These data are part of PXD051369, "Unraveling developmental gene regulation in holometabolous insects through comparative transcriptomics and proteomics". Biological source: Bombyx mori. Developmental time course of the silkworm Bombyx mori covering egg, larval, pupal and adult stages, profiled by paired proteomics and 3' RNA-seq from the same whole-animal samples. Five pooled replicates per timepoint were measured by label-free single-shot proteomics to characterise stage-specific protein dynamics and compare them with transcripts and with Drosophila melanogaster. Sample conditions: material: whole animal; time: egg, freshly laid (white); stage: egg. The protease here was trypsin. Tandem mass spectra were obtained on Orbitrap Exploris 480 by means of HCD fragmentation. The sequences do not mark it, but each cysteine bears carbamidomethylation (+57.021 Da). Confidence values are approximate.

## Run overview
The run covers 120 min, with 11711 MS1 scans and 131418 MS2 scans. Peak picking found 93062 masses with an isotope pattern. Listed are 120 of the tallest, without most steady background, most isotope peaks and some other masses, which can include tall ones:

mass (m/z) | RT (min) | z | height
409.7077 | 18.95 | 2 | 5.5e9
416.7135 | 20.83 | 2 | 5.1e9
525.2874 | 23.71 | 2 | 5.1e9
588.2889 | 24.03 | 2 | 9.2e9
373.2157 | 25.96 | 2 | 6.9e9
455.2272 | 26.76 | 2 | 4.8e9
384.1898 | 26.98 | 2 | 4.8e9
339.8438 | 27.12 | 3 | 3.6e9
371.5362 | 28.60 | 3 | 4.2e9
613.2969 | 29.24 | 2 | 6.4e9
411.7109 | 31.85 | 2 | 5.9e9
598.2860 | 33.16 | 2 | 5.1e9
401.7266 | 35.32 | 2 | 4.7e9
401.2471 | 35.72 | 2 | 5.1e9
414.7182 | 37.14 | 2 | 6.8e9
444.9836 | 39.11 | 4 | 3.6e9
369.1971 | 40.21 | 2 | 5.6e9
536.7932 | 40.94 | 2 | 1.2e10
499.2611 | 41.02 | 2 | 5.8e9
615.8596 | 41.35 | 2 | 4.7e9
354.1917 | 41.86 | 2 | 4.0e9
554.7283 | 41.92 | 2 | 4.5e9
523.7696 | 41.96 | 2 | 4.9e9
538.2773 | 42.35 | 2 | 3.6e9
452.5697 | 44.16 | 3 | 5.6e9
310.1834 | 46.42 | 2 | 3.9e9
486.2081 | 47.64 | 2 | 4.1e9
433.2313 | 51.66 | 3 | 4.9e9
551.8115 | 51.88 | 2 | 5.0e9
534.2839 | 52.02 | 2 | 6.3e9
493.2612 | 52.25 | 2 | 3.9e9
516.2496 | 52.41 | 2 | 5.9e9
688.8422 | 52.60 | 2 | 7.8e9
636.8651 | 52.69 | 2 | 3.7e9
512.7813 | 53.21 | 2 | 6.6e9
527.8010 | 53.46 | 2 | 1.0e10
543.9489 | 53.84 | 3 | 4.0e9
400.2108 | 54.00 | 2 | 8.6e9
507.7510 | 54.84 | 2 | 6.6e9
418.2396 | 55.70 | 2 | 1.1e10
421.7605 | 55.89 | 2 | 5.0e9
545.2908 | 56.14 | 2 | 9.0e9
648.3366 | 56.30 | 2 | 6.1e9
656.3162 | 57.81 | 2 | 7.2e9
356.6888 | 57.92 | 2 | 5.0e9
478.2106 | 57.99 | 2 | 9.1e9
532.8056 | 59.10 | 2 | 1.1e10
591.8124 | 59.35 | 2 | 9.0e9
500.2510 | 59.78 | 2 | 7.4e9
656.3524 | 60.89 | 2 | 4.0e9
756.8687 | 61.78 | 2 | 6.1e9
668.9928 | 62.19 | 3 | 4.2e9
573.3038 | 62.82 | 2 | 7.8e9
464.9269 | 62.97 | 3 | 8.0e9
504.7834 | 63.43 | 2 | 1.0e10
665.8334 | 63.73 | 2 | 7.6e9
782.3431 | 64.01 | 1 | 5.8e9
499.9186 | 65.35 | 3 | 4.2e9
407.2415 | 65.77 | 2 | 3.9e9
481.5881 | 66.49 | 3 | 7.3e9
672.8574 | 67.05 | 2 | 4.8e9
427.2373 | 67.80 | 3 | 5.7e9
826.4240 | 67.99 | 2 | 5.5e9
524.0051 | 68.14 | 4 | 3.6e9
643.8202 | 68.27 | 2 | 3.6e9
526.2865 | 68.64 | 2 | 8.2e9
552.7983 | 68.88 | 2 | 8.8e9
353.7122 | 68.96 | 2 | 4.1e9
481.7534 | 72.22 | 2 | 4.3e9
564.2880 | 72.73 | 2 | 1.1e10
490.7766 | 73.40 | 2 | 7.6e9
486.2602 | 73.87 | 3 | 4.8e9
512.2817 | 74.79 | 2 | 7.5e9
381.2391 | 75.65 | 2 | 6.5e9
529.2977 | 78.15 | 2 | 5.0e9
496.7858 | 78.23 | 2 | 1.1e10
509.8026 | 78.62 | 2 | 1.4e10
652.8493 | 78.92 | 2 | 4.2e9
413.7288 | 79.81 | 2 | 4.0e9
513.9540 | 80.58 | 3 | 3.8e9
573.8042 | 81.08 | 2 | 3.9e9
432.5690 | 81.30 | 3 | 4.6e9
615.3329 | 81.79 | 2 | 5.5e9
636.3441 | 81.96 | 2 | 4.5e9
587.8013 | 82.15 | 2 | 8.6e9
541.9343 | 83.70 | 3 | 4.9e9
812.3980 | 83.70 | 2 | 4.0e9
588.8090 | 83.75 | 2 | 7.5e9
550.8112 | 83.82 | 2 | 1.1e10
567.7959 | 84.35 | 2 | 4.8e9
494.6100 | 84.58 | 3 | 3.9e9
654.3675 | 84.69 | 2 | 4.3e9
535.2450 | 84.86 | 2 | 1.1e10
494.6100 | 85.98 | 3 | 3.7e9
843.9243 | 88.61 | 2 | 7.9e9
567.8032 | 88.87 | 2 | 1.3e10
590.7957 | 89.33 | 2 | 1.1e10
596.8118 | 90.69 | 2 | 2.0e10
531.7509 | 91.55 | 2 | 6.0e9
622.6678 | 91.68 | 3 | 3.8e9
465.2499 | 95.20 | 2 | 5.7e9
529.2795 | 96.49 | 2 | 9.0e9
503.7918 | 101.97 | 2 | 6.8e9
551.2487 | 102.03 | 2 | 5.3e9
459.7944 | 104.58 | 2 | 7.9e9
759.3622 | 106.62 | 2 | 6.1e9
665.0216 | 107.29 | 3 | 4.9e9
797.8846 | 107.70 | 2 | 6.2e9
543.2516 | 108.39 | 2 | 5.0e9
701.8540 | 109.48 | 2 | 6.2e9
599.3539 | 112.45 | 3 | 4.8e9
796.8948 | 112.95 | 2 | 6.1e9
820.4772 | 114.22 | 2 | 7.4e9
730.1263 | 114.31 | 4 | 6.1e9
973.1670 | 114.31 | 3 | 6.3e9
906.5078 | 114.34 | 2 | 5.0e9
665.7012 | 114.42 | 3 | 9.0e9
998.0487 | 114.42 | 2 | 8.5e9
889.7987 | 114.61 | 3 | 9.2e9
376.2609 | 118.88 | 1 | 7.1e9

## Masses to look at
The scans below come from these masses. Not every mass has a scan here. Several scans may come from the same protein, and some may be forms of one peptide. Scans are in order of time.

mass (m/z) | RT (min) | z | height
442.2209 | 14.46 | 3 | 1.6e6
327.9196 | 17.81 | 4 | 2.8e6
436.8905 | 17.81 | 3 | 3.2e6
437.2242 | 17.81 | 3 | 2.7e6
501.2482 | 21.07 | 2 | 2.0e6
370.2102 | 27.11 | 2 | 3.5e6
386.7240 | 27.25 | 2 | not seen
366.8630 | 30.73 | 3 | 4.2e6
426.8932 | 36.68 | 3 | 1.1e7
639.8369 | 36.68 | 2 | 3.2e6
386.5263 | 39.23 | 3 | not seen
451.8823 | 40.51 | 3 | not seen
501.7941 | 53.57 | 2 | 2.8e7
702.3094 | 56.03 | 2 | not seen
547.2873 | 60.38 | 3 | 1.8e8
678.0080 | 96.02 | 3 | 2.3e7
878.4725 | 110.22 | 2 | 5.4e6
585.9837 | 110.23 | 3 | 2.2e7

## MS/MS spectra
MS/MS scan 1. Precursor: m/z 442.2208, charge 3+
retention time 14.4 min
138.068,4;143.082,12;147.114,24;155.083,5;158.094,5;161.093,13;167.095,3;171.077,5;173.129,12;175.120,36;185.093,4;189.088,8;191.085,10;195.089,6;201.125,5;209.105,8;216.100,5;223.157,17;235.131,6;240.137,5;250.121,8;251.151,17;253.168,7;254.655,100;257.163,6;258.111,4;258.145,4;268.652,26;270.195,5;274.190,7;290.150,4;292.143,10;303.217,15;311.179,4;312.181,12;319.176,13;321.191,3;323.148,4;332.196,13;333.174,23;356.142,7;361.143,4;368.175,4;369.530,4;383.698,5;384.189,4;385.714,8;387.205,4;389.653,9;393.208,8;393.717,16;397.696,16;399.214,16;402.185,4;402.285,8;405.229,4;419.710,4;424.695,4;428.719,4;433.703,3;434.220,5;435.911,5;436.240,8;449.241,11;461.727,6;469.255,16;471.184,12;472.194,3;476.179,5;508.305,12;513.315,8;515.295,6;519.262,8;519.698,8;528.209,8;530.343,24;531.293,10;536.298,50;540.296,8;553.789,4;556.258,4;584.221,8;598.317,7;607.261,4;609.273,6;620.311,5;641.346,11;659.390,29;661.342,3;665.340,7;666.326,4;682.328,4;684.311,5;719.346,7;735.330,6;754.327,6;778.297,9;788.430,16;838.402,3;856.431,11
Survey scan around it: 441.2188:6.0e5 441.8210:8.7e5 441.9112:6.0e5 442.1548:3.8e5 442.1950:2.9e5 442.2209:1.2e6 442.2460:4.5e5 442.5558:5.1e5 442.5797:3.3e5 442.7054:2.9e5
ID: M[Oxidation]AHISQTAHGQK [very likely]
Peak identities: y1 (147.114), b2-CH4SO (155.083), a2 (191.085), y4^2+ (235.131), y2-H2O (257.163), y2-NH3 (258.145), b3-CH4SO (292.143), y3 (332.196), b3 (356.142), y10^3+ (369.530), b7-H2O^2+ (384.189), y11^3+ (393.208), b4-CH4SO (405.229), y8-H2O^2+ (419.710), y8^2+ (428.719), y4 (469.255), y5 (540.296), y10^2+ (553.789), b5 (556.258), y6 (641.346), b6 (684.311), b8-H2O (838.402), y8 (856.431)
Probable co-eluting peptide: LREHEEQVRK (3+), giving b2 (270.195), y2 (303.217), y3 (402.285), y4 (530.343), b4 (536.298), y5 (659.390), b5 (665.340), y6 (788.430)

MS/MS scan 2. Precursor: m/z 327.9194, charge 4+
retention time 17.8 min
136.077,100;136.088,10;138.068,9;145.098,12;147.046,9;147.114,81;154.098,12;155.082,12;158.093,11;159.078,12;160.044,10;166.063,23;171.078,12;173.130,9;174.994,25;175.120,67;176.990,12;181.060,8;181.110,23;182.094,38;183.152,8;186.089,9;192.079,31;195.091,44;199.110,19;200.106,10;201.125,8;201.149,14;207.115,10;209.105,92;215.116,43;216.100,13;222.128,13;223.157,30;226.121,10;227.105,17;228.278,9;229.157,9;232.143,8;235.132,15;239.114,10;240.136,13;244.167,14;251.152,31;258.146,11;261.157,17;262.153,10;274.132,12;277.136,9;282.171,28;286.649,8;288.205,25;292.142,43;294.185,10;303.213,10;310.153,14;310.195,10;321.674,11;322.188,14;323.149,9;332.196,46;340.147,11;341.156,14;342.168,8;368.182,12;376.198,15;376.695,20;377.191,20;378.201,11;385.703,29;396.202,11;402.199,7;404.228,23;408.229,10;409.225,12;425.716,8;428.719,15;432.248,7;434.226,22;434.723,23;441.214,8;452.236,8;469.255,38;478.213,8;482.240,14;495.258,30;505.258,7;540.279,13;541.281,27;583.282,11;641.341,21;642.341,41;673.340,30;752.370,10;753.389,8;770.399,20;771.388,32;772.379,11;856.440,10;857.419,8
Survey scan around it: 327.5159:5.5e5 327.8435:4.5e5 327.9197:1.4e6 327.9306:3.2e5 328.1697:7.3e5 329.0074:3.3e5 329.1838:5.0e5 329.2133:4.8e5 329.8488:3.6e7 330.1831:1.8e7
Against scan 1, the neutral mass is about 15.99 Da lighter. Recurring here: scan 1's y1, y3, y4, y4^2+, y6, y8 and y8^2+. Moved by the same mass: scan 1's b3 to 340.147.
ID: MAHISQTAHGQK [near certain]
Peak identities: y1 (147.114), y4^2+ (235.132), y2-NH3 (258.146), y3 (332.196), b3 (340.147), y7-H2O^2+ (376.198), y7-NH3^2+ (376.695), y8^2+ (428.719), y4 (469.255), y6 (641.341), y7-NH3 (752.370), y8 (856.440)

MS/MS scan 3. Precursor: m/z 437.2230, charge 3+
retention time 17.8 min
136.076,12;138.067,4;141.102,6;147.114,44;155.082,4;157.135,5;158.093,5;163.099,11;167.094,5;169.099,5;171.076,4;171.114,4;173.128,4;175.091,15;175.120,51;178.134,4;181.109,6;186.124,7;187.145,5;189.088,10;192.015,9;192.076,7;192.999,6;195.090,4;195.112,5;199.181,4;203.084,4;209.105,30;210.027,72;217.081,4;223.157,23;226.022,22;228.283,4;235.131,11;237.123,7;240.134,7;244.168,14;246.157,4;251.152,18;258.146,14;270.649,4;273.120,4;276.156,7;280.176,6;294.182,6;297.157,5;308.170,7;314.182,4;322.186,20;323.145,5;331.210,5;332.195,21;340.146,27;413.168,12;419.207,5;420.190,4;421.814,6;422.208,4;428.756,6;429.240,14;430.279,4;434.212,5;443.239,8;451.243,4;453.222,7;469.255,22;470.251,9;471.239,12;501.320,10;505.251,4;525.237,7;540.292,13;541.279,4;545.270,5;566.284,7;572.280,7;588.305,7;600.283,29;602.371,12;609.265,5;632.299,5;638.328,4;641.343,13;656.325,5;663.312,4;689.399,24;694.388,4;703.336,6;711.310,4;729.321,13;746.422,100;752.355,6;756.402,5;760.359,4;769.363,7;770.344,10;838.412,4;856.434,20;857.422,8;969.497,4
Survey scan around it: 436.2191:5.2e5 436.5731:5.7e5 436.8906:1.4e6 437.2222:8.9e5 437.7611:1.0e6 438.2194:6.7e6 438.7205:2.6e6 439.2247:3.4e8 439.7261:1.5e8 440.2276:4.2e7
ID: MAHISQTAHGQK via the M+1 peak [near certain]
Peak identities: y1 (147.114), a2 (175.091), b2 (203.084), y4^2+ (235.131), y2-NH3 (258.146), y5^2+ (270.649), y3-H2O (314.182), internal HGQ (323.145), y3 (332.195), b3 (340.146), y4-H2O (451.243), y4 (469.255), y5 (540.292), y10-NH3^2+ (545.270), y6 (641.343), b7-NH3 (752.355), b7 (769.363), y8-H2O (838.412), y8 (856.434)

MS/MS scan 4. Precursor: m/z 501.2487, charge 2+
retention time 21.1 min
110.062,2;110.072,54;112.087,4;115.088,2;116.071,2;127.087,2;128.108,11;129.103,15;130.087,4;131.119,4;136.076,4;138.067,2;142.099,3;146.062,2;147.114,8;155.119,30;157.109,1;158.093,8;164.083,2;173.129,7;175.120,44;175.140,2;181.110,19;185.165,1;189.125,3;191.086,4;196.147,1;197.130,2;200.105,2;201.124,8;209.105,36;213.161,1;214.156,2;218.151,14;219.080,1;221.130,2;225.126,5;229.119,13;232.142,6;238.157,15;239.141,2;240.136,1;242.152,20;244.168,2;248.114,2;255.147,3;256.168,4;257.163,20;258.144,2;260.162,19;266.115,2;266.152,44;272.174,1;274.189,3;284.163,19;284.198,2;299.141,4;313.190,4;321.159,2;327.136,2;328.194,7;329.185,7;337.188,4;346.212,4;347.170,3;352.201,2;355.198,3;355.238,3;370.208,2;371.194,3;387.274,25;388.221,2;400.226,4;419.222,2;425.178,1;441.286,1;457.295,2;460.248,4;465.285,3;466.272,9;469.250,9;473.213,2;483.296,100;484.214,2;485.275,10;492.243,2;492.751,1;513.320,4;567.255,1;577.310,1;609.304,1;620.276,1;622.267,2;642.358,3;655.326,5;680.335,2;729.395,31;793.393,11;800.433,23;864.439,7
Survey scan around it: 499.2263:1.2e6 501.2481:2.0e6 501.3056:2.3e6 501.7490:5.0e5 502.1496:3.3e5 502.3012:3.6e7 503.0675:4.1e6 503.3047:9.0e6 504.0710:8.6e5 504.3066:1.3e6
ID: HASELAAM[Oxidation]R [near certain]
Peak identities: Imm-H (110.072), Imm-R-NH3 (112.087), y1-H2O (157.109), y1-NH3 (158.093), y1 (175.120), a2 (181.110), b2 (209.105), internal LAA (256.168), b4 (425.178), parent-CH4SO^2+ (469.250), parent-H2O^2+ (492.243), y5-CH4SO (513.320), y5 (577.310), b6 (609.304), y6-CH4SO (642.358), b7 (680.335), y7-CH4SO (729.395), y7 (793.393), y8-CH4SO (800.433), y8 (864.439)

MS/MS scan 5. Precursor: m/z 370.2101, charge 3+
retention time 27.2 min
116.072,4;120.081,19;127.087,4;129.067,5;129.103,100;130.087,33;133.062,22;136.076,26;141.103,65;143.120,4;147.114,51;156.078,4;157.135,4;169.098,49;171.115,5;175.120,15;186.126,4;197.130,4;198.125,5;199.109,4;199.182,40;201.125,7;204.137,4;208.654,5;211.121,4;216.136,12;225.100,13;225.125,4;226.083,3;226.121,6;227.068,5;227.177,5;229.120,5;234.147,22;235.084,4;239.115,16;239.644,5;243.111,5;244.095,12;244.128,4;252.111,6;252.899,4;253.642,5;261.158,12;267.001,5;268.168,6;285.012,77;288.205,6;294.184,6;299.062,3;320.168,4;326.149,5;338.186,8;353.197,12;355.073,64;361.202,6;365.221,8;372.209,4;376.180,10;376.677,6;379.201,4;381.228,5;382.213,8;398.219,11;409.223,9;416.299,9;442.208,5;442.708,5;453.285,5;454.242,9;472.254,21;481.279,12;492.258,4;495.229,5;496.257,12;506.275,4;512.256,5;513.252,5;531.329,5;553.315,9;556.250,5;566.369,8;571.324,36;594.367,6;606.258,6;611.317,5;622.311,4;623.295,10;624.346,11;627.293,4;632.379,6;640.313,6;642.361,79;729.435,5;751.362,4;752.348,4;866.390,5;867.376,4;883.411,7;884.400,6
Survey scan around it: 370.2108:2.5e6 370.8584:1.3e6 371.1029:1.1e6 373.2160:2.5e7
ID: SKYPTDIRK via the M+1 peak [very likely]
Peak identities: y1-H2O (129.103), y1-NH3 (130.087), Imm-Y (136.076), y1 (147.114), b2-H2O (198.125), b2-NH3 (199.109), y3^2+ (208.654), b2 (216.136), y6^2+ (365.221), b3 (379.201), y3 (416.299), b8-H2O^2+ (472.254), y4 (531.329), y5 (632.379), y6 (729.435)

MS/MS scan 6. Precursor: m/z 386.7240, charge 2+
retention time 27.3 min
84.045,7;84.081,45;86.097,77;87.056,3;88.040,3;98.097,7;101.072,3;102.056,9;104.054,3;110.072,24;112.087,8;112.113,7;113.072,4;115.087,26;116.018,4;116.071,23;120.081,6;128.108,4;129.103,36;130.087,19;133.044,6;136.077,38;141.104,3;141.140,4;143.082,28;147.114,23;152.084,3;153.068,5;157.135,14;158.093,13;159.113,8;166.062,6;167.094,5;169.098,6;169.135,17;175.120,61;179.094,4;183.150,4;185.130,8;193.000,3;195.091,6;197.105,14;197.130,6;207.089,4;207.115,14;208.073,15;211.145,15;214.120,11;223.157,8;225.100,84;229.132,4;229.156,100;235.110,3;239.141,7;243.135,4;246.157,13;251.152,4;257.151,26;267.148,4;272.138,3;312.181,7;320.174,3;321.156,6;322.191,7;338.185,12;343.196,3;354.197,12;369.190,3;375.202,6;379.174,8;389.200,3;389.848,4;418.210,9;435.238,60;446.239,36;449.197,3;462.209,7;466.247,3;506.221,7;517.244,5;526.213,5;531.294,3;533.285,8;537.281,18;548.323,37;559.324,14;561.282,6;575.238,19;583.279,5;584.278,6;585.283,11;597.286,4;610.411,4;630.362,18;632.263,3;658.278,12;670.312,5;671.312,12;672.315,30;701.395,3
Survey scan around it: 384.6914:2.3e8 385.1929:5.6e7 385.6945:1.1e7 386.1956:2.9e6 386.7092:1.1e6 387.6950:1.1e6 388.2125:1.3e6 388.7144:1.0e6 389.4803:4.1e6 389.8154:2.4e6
ID: AAAIAEAR [very likely]
Peak identities: Imm-E-H2O (84.045), Imm-L/I (86.097), Imm-E (102.056), Imm-R-NH3 (112.087), a2 (115.087), b2 (143.082), y1-NH3 (158.093), y1 (175.120), b3 (214.120), y2-NH3 (229.132), y2 (246.157), y3 (375.202), y4 (446.239), y5 (559.324), y6 (630.362), y7 (701.395)

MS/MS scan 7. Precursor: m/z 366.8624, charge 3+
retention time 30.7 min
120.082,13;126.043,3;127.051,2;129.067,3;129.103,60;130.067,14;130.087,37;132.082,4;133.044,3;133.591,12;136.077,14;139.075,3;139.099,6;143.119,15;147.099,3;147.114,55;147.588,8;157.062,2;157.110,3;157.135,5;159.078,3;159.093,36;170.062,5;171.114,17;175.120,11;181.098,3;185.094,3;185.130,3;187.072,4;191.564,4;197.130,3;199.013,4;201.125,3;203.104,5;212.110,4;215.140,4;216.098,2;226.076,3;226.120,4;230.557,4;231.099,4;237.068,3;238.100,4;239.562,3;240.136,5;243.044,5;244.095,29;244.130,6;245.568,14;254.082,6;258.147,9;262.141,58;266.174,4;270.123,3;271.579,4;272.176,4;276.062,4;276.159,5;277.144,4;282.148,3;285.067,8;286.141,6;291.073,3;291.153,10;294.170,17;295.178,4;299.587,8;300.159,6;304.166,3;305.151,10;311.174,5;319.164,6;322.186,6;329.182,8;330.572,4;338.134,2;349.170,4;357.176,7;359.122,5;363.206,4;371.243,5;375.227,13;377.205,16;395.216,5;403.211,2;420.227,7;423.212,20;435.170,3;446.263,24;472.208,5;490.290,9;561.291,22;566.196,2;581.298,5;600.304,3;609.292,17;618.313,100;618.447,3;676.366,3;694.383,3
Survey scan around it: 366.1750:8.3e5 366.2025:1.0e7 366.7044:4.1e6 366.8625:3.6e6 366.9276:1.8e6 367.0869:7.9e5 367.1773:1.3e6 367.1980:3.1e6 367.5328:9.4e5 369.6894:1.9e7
ID: RHEWITEK [near certain]
Peak identities: y1-H2O (129.103), y2-NH3^2+ (130.067), y1-NH3 (130.087), b2-NH3^2+ (139.075), y1 (147.114), b2^2+ (147.588), Imm-W (159.093), b3-H2O^2+ (203.104), b3^2+ (212.110), y2-H2O (258.147), a2 (266.174), y2 (276.159), b2-NH3 (277.144), b2 (294.170), b4^2+ (305.151), y3 (377.205), a3 (395.216), y6^2+ (403.211), b3 (423.212), y4 (490.290), a4 (581.298), b4 (609.292), y5 (676.366)

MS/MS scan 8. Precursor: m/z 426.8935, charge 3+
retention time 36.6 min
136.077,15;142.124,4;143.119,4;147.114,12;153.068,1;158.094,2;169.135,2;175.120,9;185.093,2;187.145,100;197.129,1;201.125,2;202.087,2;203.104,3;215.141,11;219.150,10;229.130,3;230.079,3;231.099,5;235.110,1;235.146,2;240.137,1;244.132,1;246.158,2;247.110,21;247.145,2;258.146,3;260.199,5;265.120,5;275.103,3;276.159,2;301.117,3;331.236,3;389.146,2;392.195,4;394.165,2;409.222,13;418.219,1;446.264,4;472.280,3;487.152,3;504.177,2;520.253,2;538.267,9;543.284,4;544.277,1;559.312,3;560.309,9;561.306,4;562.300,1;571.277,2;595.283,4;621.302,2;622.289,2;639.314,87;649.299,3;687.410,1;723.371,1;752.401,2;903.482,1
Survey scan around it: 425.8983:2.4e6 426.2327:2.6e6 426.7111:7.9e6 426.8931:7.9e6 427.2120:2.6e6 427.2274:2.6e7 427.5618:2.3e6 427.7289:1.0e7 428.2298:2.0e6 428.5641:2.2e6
ID: FVETDKSPVEK [very likely]
Peak identities: y1 (147.114), a2 (219.150), b2 (247.145), y2-H2O (258.146), y2 (276.159), y4 (472.280), y5 (559.312), y6 (687.410), y8 (903.482)
Probable co-eluting peptide: TITEYAR (2+), giving y1 (175.120), b2 (215.141), y2 (246.158), y3 (409.222), y4 (538.267), y5 (639.314), y6 (752.401)

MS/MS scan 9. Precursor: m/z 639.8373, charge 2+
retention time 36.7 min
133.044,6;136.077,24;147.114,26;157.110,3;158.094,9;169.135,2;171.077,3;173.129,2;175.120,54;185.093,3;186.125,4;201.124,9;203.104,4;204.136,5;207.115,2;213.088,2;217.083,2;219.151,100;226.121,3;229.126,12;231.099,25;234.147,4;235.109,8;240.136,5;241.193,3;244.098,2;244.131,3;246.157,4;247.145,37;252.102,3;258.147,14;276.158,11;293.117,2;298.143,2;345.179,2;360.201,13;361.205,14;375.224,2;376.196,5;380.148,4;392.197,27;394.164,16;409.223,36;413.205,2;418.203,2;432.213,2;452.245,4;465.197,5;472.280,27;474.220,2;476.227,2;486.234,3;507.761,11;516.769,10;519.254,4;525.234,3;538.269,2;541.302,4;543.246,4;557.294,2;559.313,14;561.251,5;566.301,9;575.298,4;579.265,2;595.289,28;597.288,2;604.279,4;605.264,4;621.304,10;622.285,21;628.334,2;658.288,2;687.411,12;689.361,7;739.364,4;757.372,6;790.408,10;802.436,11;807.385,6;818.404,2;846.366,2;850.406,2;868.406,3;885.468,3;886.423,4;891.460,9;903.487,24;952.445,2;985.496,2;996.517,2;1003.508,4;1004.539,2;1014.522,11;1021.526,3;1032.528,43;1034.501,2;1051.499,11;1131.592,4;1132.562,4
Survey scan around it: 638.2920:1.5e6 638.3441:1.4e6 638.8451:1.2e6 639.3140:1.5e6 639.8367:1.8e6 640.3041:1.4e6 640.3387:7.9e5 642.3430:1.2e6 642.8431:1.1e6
Same neutral mass as scan 8, in a different charge state and at about the same time. Recurring here: scan 8's b2, y1, y2, y4, y5, y6 and y8.
ID: FVETDKSPVEK [near certain]
Peak identities: y1 (147.114), internal SP (185.093), internal ET-CO (203.104), internal ET-H2O (213.088), internal TD (217.083), a2 (219.151), internal ET (231.099), internal DK (244.131), b2 (247.145), y2-H2O (258.147), y2 (276.158), internal TDK (345.179), y3 (375.224), internal SPVE (413.205), internal TDKS (432.213), y8^2+ (452.245), y4 (472.280), internal ETDK (474.220), y9-H2O^2+ (507.761), y9^2+ (516.769), y5-H2O (541.302), y10-H2O^2+ (557.294), y5 (559.313), y10^2+ (566.301), y6 (687.411), y7 (802.436), b7 (807.385), y8-H2O (885.468), y8 (903.487), b9-H2O (985.496), b9 (1003.508), y9-H2O (1014.522), y9 (1032.528), y10 (1131.592), b10 (1132.562)

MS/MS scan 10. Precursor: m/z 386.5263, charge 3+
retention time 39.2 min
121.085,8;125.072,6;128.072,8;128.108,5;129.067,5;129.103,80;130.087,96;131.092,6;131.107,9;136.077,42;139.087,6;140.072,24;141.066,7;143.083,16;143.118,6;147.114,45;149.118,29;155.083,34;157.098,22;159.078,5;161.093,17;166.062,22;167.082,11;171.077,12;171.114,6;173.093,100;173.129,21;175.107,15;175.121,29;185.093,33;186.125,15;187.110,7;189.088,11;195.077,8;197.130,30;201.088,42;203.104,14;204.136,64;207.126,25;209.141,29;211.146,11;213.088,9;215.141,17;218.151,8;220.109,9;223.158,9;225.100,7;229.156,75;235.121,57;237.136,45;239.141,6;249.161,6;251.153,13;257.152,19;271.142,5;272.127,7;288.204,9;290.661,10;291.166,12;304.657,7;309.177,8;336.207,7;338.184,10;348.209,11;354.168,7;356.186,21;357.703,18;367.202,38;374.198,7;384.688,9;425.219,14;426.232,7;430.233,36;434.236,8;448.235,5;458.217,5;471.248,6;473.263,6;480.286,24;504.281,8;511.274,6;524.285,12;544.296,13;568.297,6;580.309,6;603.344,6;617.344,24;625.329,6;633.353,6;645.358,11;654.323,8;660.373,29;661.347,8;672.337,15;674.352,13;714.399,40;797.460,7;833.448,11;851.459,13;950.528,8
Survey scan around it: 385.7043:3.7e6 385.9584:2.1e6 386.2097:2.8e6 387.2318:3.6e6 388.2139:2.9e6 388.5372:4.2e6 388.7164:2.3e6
ID: ELFNSHPEGK [near certain]
Peak identities: y1-H2O (129.103), y1-NH3 (130.087), y1-NH3 isotope (131.092), y1 (147.114), y2-H2O (186.125), y2-NH3 (187.110), y2 (204.136), a2 (215.141), y7^2+ (384.688), y4 (430.233), y6 (654.323)

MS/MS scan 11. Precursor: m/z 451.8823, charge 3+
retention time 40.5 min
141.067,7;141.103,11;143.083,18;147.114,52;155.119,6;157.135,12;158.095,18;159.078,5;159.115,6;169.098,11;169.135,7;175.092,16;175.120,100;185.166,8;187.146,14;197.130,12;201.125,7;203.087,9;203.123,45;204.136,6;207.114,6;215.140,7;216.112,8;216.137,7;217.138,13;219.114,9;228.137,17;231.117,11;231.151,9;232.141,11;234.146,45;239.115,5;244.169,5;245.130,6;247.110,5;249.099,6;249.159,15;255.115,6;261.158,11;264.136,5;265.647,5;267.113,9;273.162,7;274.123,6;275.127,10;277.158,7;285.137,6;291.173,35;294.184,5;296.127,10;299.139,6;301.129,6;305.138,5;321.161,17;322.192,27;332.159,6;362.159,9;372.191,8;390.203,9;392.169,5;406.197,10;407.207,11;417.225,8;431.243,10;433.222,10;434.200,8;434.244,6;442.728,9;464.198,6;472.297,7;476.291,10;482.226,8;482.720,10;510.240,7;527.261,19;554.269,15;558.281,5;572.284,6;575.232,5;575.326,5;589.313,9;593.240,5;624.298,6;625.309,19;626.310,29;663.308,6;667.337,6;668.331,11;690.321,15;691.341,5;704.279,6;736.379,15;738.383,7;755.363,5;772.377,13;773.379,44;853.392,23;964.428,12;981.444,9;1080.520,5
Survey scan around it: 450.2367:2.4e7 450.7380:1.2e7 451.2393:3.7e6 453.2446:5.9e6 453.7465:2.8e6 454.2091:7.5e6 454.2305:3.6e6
ID: AAMVQYYHENK [near certain]
Peak identities: b2 (143.083), y1 (147.114), y2 (261.158), y4^2+ (264.136), b3 (274.123), y3-H2O (372.191), y3 (390.203), y7-H2O^2+ (482.226), b8^2+ (482.720), y4-NH3 (510.240), y4 (527.261), y5 (690.321), y6 (853.392), b8 (964.428), y7 (981.444), y8 (1080.520)

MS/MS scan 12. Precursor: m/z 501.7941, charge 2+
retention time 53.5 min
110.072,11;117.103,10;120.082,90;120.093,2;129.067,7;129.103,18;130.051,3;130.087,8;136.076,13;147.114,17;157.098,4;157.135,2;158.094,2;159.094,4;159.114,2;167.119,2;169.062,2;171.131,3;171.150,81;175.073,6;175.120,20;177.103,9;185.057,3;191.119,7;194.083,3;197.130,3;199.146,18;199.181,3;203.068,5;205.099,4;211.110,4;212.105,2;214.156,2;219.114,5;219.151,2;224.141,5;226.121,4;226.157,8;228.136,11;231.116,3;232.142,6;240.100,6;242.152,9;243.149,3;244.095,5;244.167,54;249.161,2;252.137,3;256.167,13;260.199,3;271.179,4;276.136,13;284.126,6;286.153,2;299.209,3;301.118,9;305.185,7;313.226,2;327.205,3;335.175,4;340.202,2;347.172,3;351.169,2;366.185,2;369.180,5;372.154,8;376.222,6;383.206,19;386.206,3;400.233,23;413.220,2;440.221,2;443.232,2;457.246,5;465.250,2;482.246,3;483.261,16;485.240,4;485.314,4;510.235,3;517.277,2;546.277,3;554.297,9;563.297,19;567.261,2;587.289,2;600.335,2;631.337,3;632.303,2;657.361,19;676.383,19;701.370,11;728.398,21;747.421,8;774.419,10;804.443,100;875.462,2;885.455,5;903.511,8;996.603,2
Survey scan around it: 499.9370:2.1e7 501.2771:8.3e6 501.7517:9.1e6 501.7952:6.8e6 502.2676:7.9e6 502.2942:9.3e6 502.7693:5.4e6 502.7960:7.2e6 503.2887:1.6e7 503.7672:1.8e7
ID: VVGALYPQR [near certain]
Peak identities: Imm-Y (136.076), y1-NH3 (158.094), a2 (171.150), y1 (175.120), b2 (199.146), internal VGA (228.136), internal GAL (242.152), b3 (256.167), y2-NH3 (286.153), a4 (299.209), b4 (327.205), y3-NH3 (383.206), y3 (400.233), y4-NH3 (546.277), y4 (563.297), y5 (676.383), y6 (747.421), y7 (804.443), y8 (903.511)

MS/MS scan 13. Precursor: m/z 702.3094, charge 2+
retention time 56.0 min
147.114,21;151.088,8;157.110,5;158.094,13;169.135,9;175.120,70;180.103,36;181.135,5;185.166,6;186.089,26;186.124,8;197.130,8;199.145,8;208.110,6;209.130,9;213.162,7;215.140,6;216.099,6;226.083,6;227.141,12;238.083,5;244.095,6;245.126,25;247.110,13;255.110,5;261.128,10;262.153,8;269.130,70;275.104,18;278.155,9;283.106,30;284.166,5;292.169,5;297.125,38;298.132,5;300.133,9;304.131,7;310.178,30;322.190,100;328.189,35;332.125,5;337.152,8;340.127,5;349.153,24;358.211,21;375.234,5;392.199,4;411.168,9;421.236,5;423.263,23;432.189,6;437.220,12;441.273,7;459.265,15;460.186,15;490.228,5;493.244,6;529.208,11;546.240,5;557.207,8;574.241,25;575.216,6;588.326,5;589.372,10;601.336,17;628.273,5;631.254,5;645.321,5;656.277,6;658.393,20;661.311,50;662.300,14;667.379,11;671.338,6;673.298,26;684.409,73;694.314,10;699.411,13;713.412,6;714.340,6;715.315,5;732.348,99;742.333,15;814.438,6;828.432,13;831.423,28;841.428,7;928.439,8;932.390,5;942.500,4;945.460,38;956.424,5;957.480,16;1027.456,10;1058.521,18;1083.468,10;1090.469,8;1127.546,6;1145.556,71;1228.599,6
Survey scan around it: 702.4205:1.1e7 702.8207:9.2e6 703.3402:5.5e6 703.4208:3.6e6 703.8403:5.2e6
ID: not identified

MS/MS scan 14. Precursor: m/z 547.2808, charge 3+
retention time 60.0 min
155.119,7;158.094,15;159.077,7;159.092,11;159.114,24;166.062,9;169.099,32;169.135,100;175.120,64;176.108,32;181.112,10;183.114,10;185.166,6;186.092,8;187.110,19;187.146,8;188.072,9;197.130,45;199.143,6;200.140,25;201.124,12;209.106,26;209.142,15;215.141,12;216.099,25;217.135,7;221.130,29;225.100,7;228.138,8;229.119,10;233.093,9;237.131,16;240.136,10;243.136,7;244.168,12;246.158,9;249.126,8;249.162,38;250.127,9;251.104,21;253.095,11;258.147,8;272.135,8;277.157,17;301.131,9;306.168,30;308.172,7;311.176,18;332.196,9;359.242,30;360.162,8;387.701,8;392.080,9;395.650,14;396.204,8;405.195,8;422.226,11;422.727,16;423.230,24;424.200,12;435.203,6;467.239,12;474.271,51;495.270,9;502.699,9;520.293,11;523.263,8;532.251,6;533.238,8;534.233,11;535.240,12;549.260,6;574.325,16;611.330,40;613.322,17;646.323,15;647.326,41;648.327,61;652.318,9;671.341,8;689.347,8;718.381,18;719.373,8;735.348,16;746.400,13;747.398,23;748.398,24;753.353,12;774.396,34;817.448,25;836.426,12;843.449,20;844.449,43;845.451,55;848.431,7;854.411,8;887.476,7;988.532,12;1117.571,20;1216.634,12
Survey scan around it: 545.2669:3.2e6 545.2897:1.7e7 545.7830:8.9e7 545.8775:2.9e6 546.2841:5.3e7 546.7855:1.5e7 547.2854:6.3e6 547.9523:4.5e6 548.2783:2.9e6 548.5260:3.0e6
ID: TNAHVETLYHDIAR [near certain]
Peak identities: y1-NH3 (158.094), y1 (175.120), b2 (216.099), y2 (246.158), y5^2+ (306.168), internal AHV (308.172), y3 (359.242), y6^2+ (387.701), a4 (396.204), b4 (424.200), y4 (474.271), a5 (495.270), b5 (523.263), y5 (611.330), b6 (652.318), b7-H2O (735.348), b7 (753.353), y6 (774.396), b8-H2O (848.431), y7 (887.476), y8 (988.532), y9 (1117.571), y10 (1216.634)

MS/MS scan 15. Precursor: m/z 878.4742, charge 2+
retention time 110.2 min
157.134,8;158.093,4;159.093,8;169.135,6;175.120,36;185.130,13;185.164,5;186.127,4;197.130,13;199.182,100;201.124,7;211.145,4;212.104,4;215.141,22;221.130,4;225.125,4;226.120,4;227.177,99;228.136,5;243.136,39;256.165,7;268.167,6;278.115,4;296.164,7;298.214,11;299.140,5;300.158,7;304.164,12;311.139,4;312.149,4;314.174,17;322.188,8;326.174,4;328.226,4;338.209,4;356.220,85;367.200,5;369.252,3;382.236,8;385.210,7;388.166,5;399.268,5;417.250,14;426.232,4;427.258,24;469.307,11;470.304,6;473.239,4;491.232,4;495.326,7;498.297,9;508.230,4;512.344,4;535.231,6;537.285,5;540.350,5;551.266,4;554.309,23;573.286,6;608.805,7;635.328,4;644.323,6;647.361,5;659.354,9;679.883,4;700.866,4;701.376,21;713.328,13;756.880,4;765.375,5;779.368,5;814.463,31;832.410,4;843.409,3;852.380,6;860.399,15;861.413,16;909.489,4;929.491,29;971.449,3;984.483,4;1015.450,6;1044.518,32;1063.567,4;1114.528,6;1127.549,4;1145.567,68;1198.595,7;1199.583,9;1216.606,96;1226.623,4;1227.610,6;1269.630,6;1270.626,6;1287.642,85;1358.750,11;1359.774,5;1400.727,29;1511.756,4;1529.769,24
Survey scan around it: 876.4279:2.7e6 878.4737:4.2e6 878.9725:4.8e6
ID: LLELAATDDLFHLER [near certain]
Peak identities: internal LA-CO (157.134), y1-NH3 (158.093), y1 (175.120), internal LA (185.130), a2 (199.182), internal LE-CO (215.141), internal LE-H2O (225.125), b2 (227.177), internal LE (243.136), internal LAA (256.165), internal ELA-H2O (296.164), y2 (304.164), internal ELA (314.174), a3 (328.226), b3-H2O (338.209), b3 (356.220), internal ELAA (385.210), y3 (417.250), internal LELA (427.258), b4 (469.307), y4-NH3 (537.285), y4 (554.309), y9^2+ (573.286), y10^2+ (608.805), y11^2+ (644.323), y12^2+ (700.866), y5 (701.376), y13-NH3^2+ (756.880), y6 (814.463), y7 (929.491), y8 (1044.518), y9-H2O (1127.549), y9 (1145.567), y10-H2O (1198.595), y10-NH3 (1199.583), y10 (1216.606), y11-H2O (1269.630), y11-NH3 (1270.626), y11 (1287.642), y12 (1400.727), y13-H2O (1511.756), y13 (1529.769)

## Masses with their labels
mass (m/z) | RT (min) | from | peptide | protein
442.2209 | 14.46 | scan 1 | M[Oxidation]AHISQTAHGQK | Eukaryotic translation initiation factor 3 subunit A (A0A8R2APM8)
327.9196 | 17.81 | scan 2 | MAHISQTAHGQK | Eukaryotic translation initiation factor 3 subunit A (A0A8R2APM8)
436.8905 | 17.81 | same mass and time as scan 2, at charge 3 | MAHISQTAHGQK | Eukaryotic translation initiation factor 3 subunit A (A0A8R2APM8)
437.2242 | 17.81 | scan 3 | MAHISQTAHGQK via the M+1 peak | Eukaryotic translation initiation factor 3 subunit A (A0A8R2APM8)
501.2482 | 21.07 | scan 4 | HASELAAM[Oxidation]R | Eukaryotic translation initiation factor 3 subunit A (A0A8R2APM8)
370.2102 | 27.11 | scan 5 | SKYPTDIRK via the M+1 peak | Mitochondrial fission 1 protein (A0A8R2ALT6)
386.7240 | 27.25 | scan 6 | AAAIAEAR | Eukaryotic translation initiation factor 3 subunit A (A0A8R2APM8)
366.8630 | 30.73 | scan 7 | RHEWITEK | Eukaryotic translation initiation factor 3 subunit A (A0A8R2APM8)
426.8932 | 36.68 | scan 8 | FVETDKSPVEK | Eukaryotic translation initiation factor 3 subunit A (A0A8R2APM8)
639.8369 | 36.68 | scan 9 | FVETDKSPVEK | Eukaryotic translation initiation factor 3 subunit A (A0A8R2APM8)
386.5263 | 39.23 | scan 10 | ELFNSHPEGK | Mitochondrial fission 1 protein (A0A8R2ALT6)
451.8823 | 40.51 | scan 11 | AAMVQYYHENK | Eukaryotic translation initiation factor 3 subunit A (A0A8R2APM8)
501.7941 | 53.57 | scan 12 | VVGALYPQR | Eukaryotic translation initiation factor 3 subunit A (A0A8R2APM8)
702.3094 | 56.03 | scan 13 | unknown | -
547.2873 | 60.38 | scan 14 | TNAHVETLYHDIAR | Eukaryotic translation initiation factor 3 subunit A (A0A8R2APM8)
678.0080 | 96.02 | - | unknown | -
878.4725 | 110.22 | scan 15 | LLELAATDDLFHLER | Eukaryotic translation initiation factor 3 subunit A (A0A8R2APM8)
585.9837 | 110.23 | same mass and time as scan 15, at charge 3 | LLELAATDDLFHLER | Eukaryotic translation initiation factor 3 subunit A (A0A8R2APM8)

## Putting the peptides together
- Scans 1, 2, 3, 4, 6, 7, 8, 9, 11, 12, 14 and 15: 9 peptides of Eukaryotic translation initiation factor 3 subunit A (A0A8R2APM8). These scans cover residues 168-181, 343-353, 455-469, 537-545, 555-565, 607-614, 628-636, 644-655 and 807-814 of its 1180 residues.
- Scans 5 and 10: 2 peptides of Mitochondrial fission 1 protein (101738081, A0A8R2ALT6). These scans cover residues 45-53 and 60-69 of its 149 residues.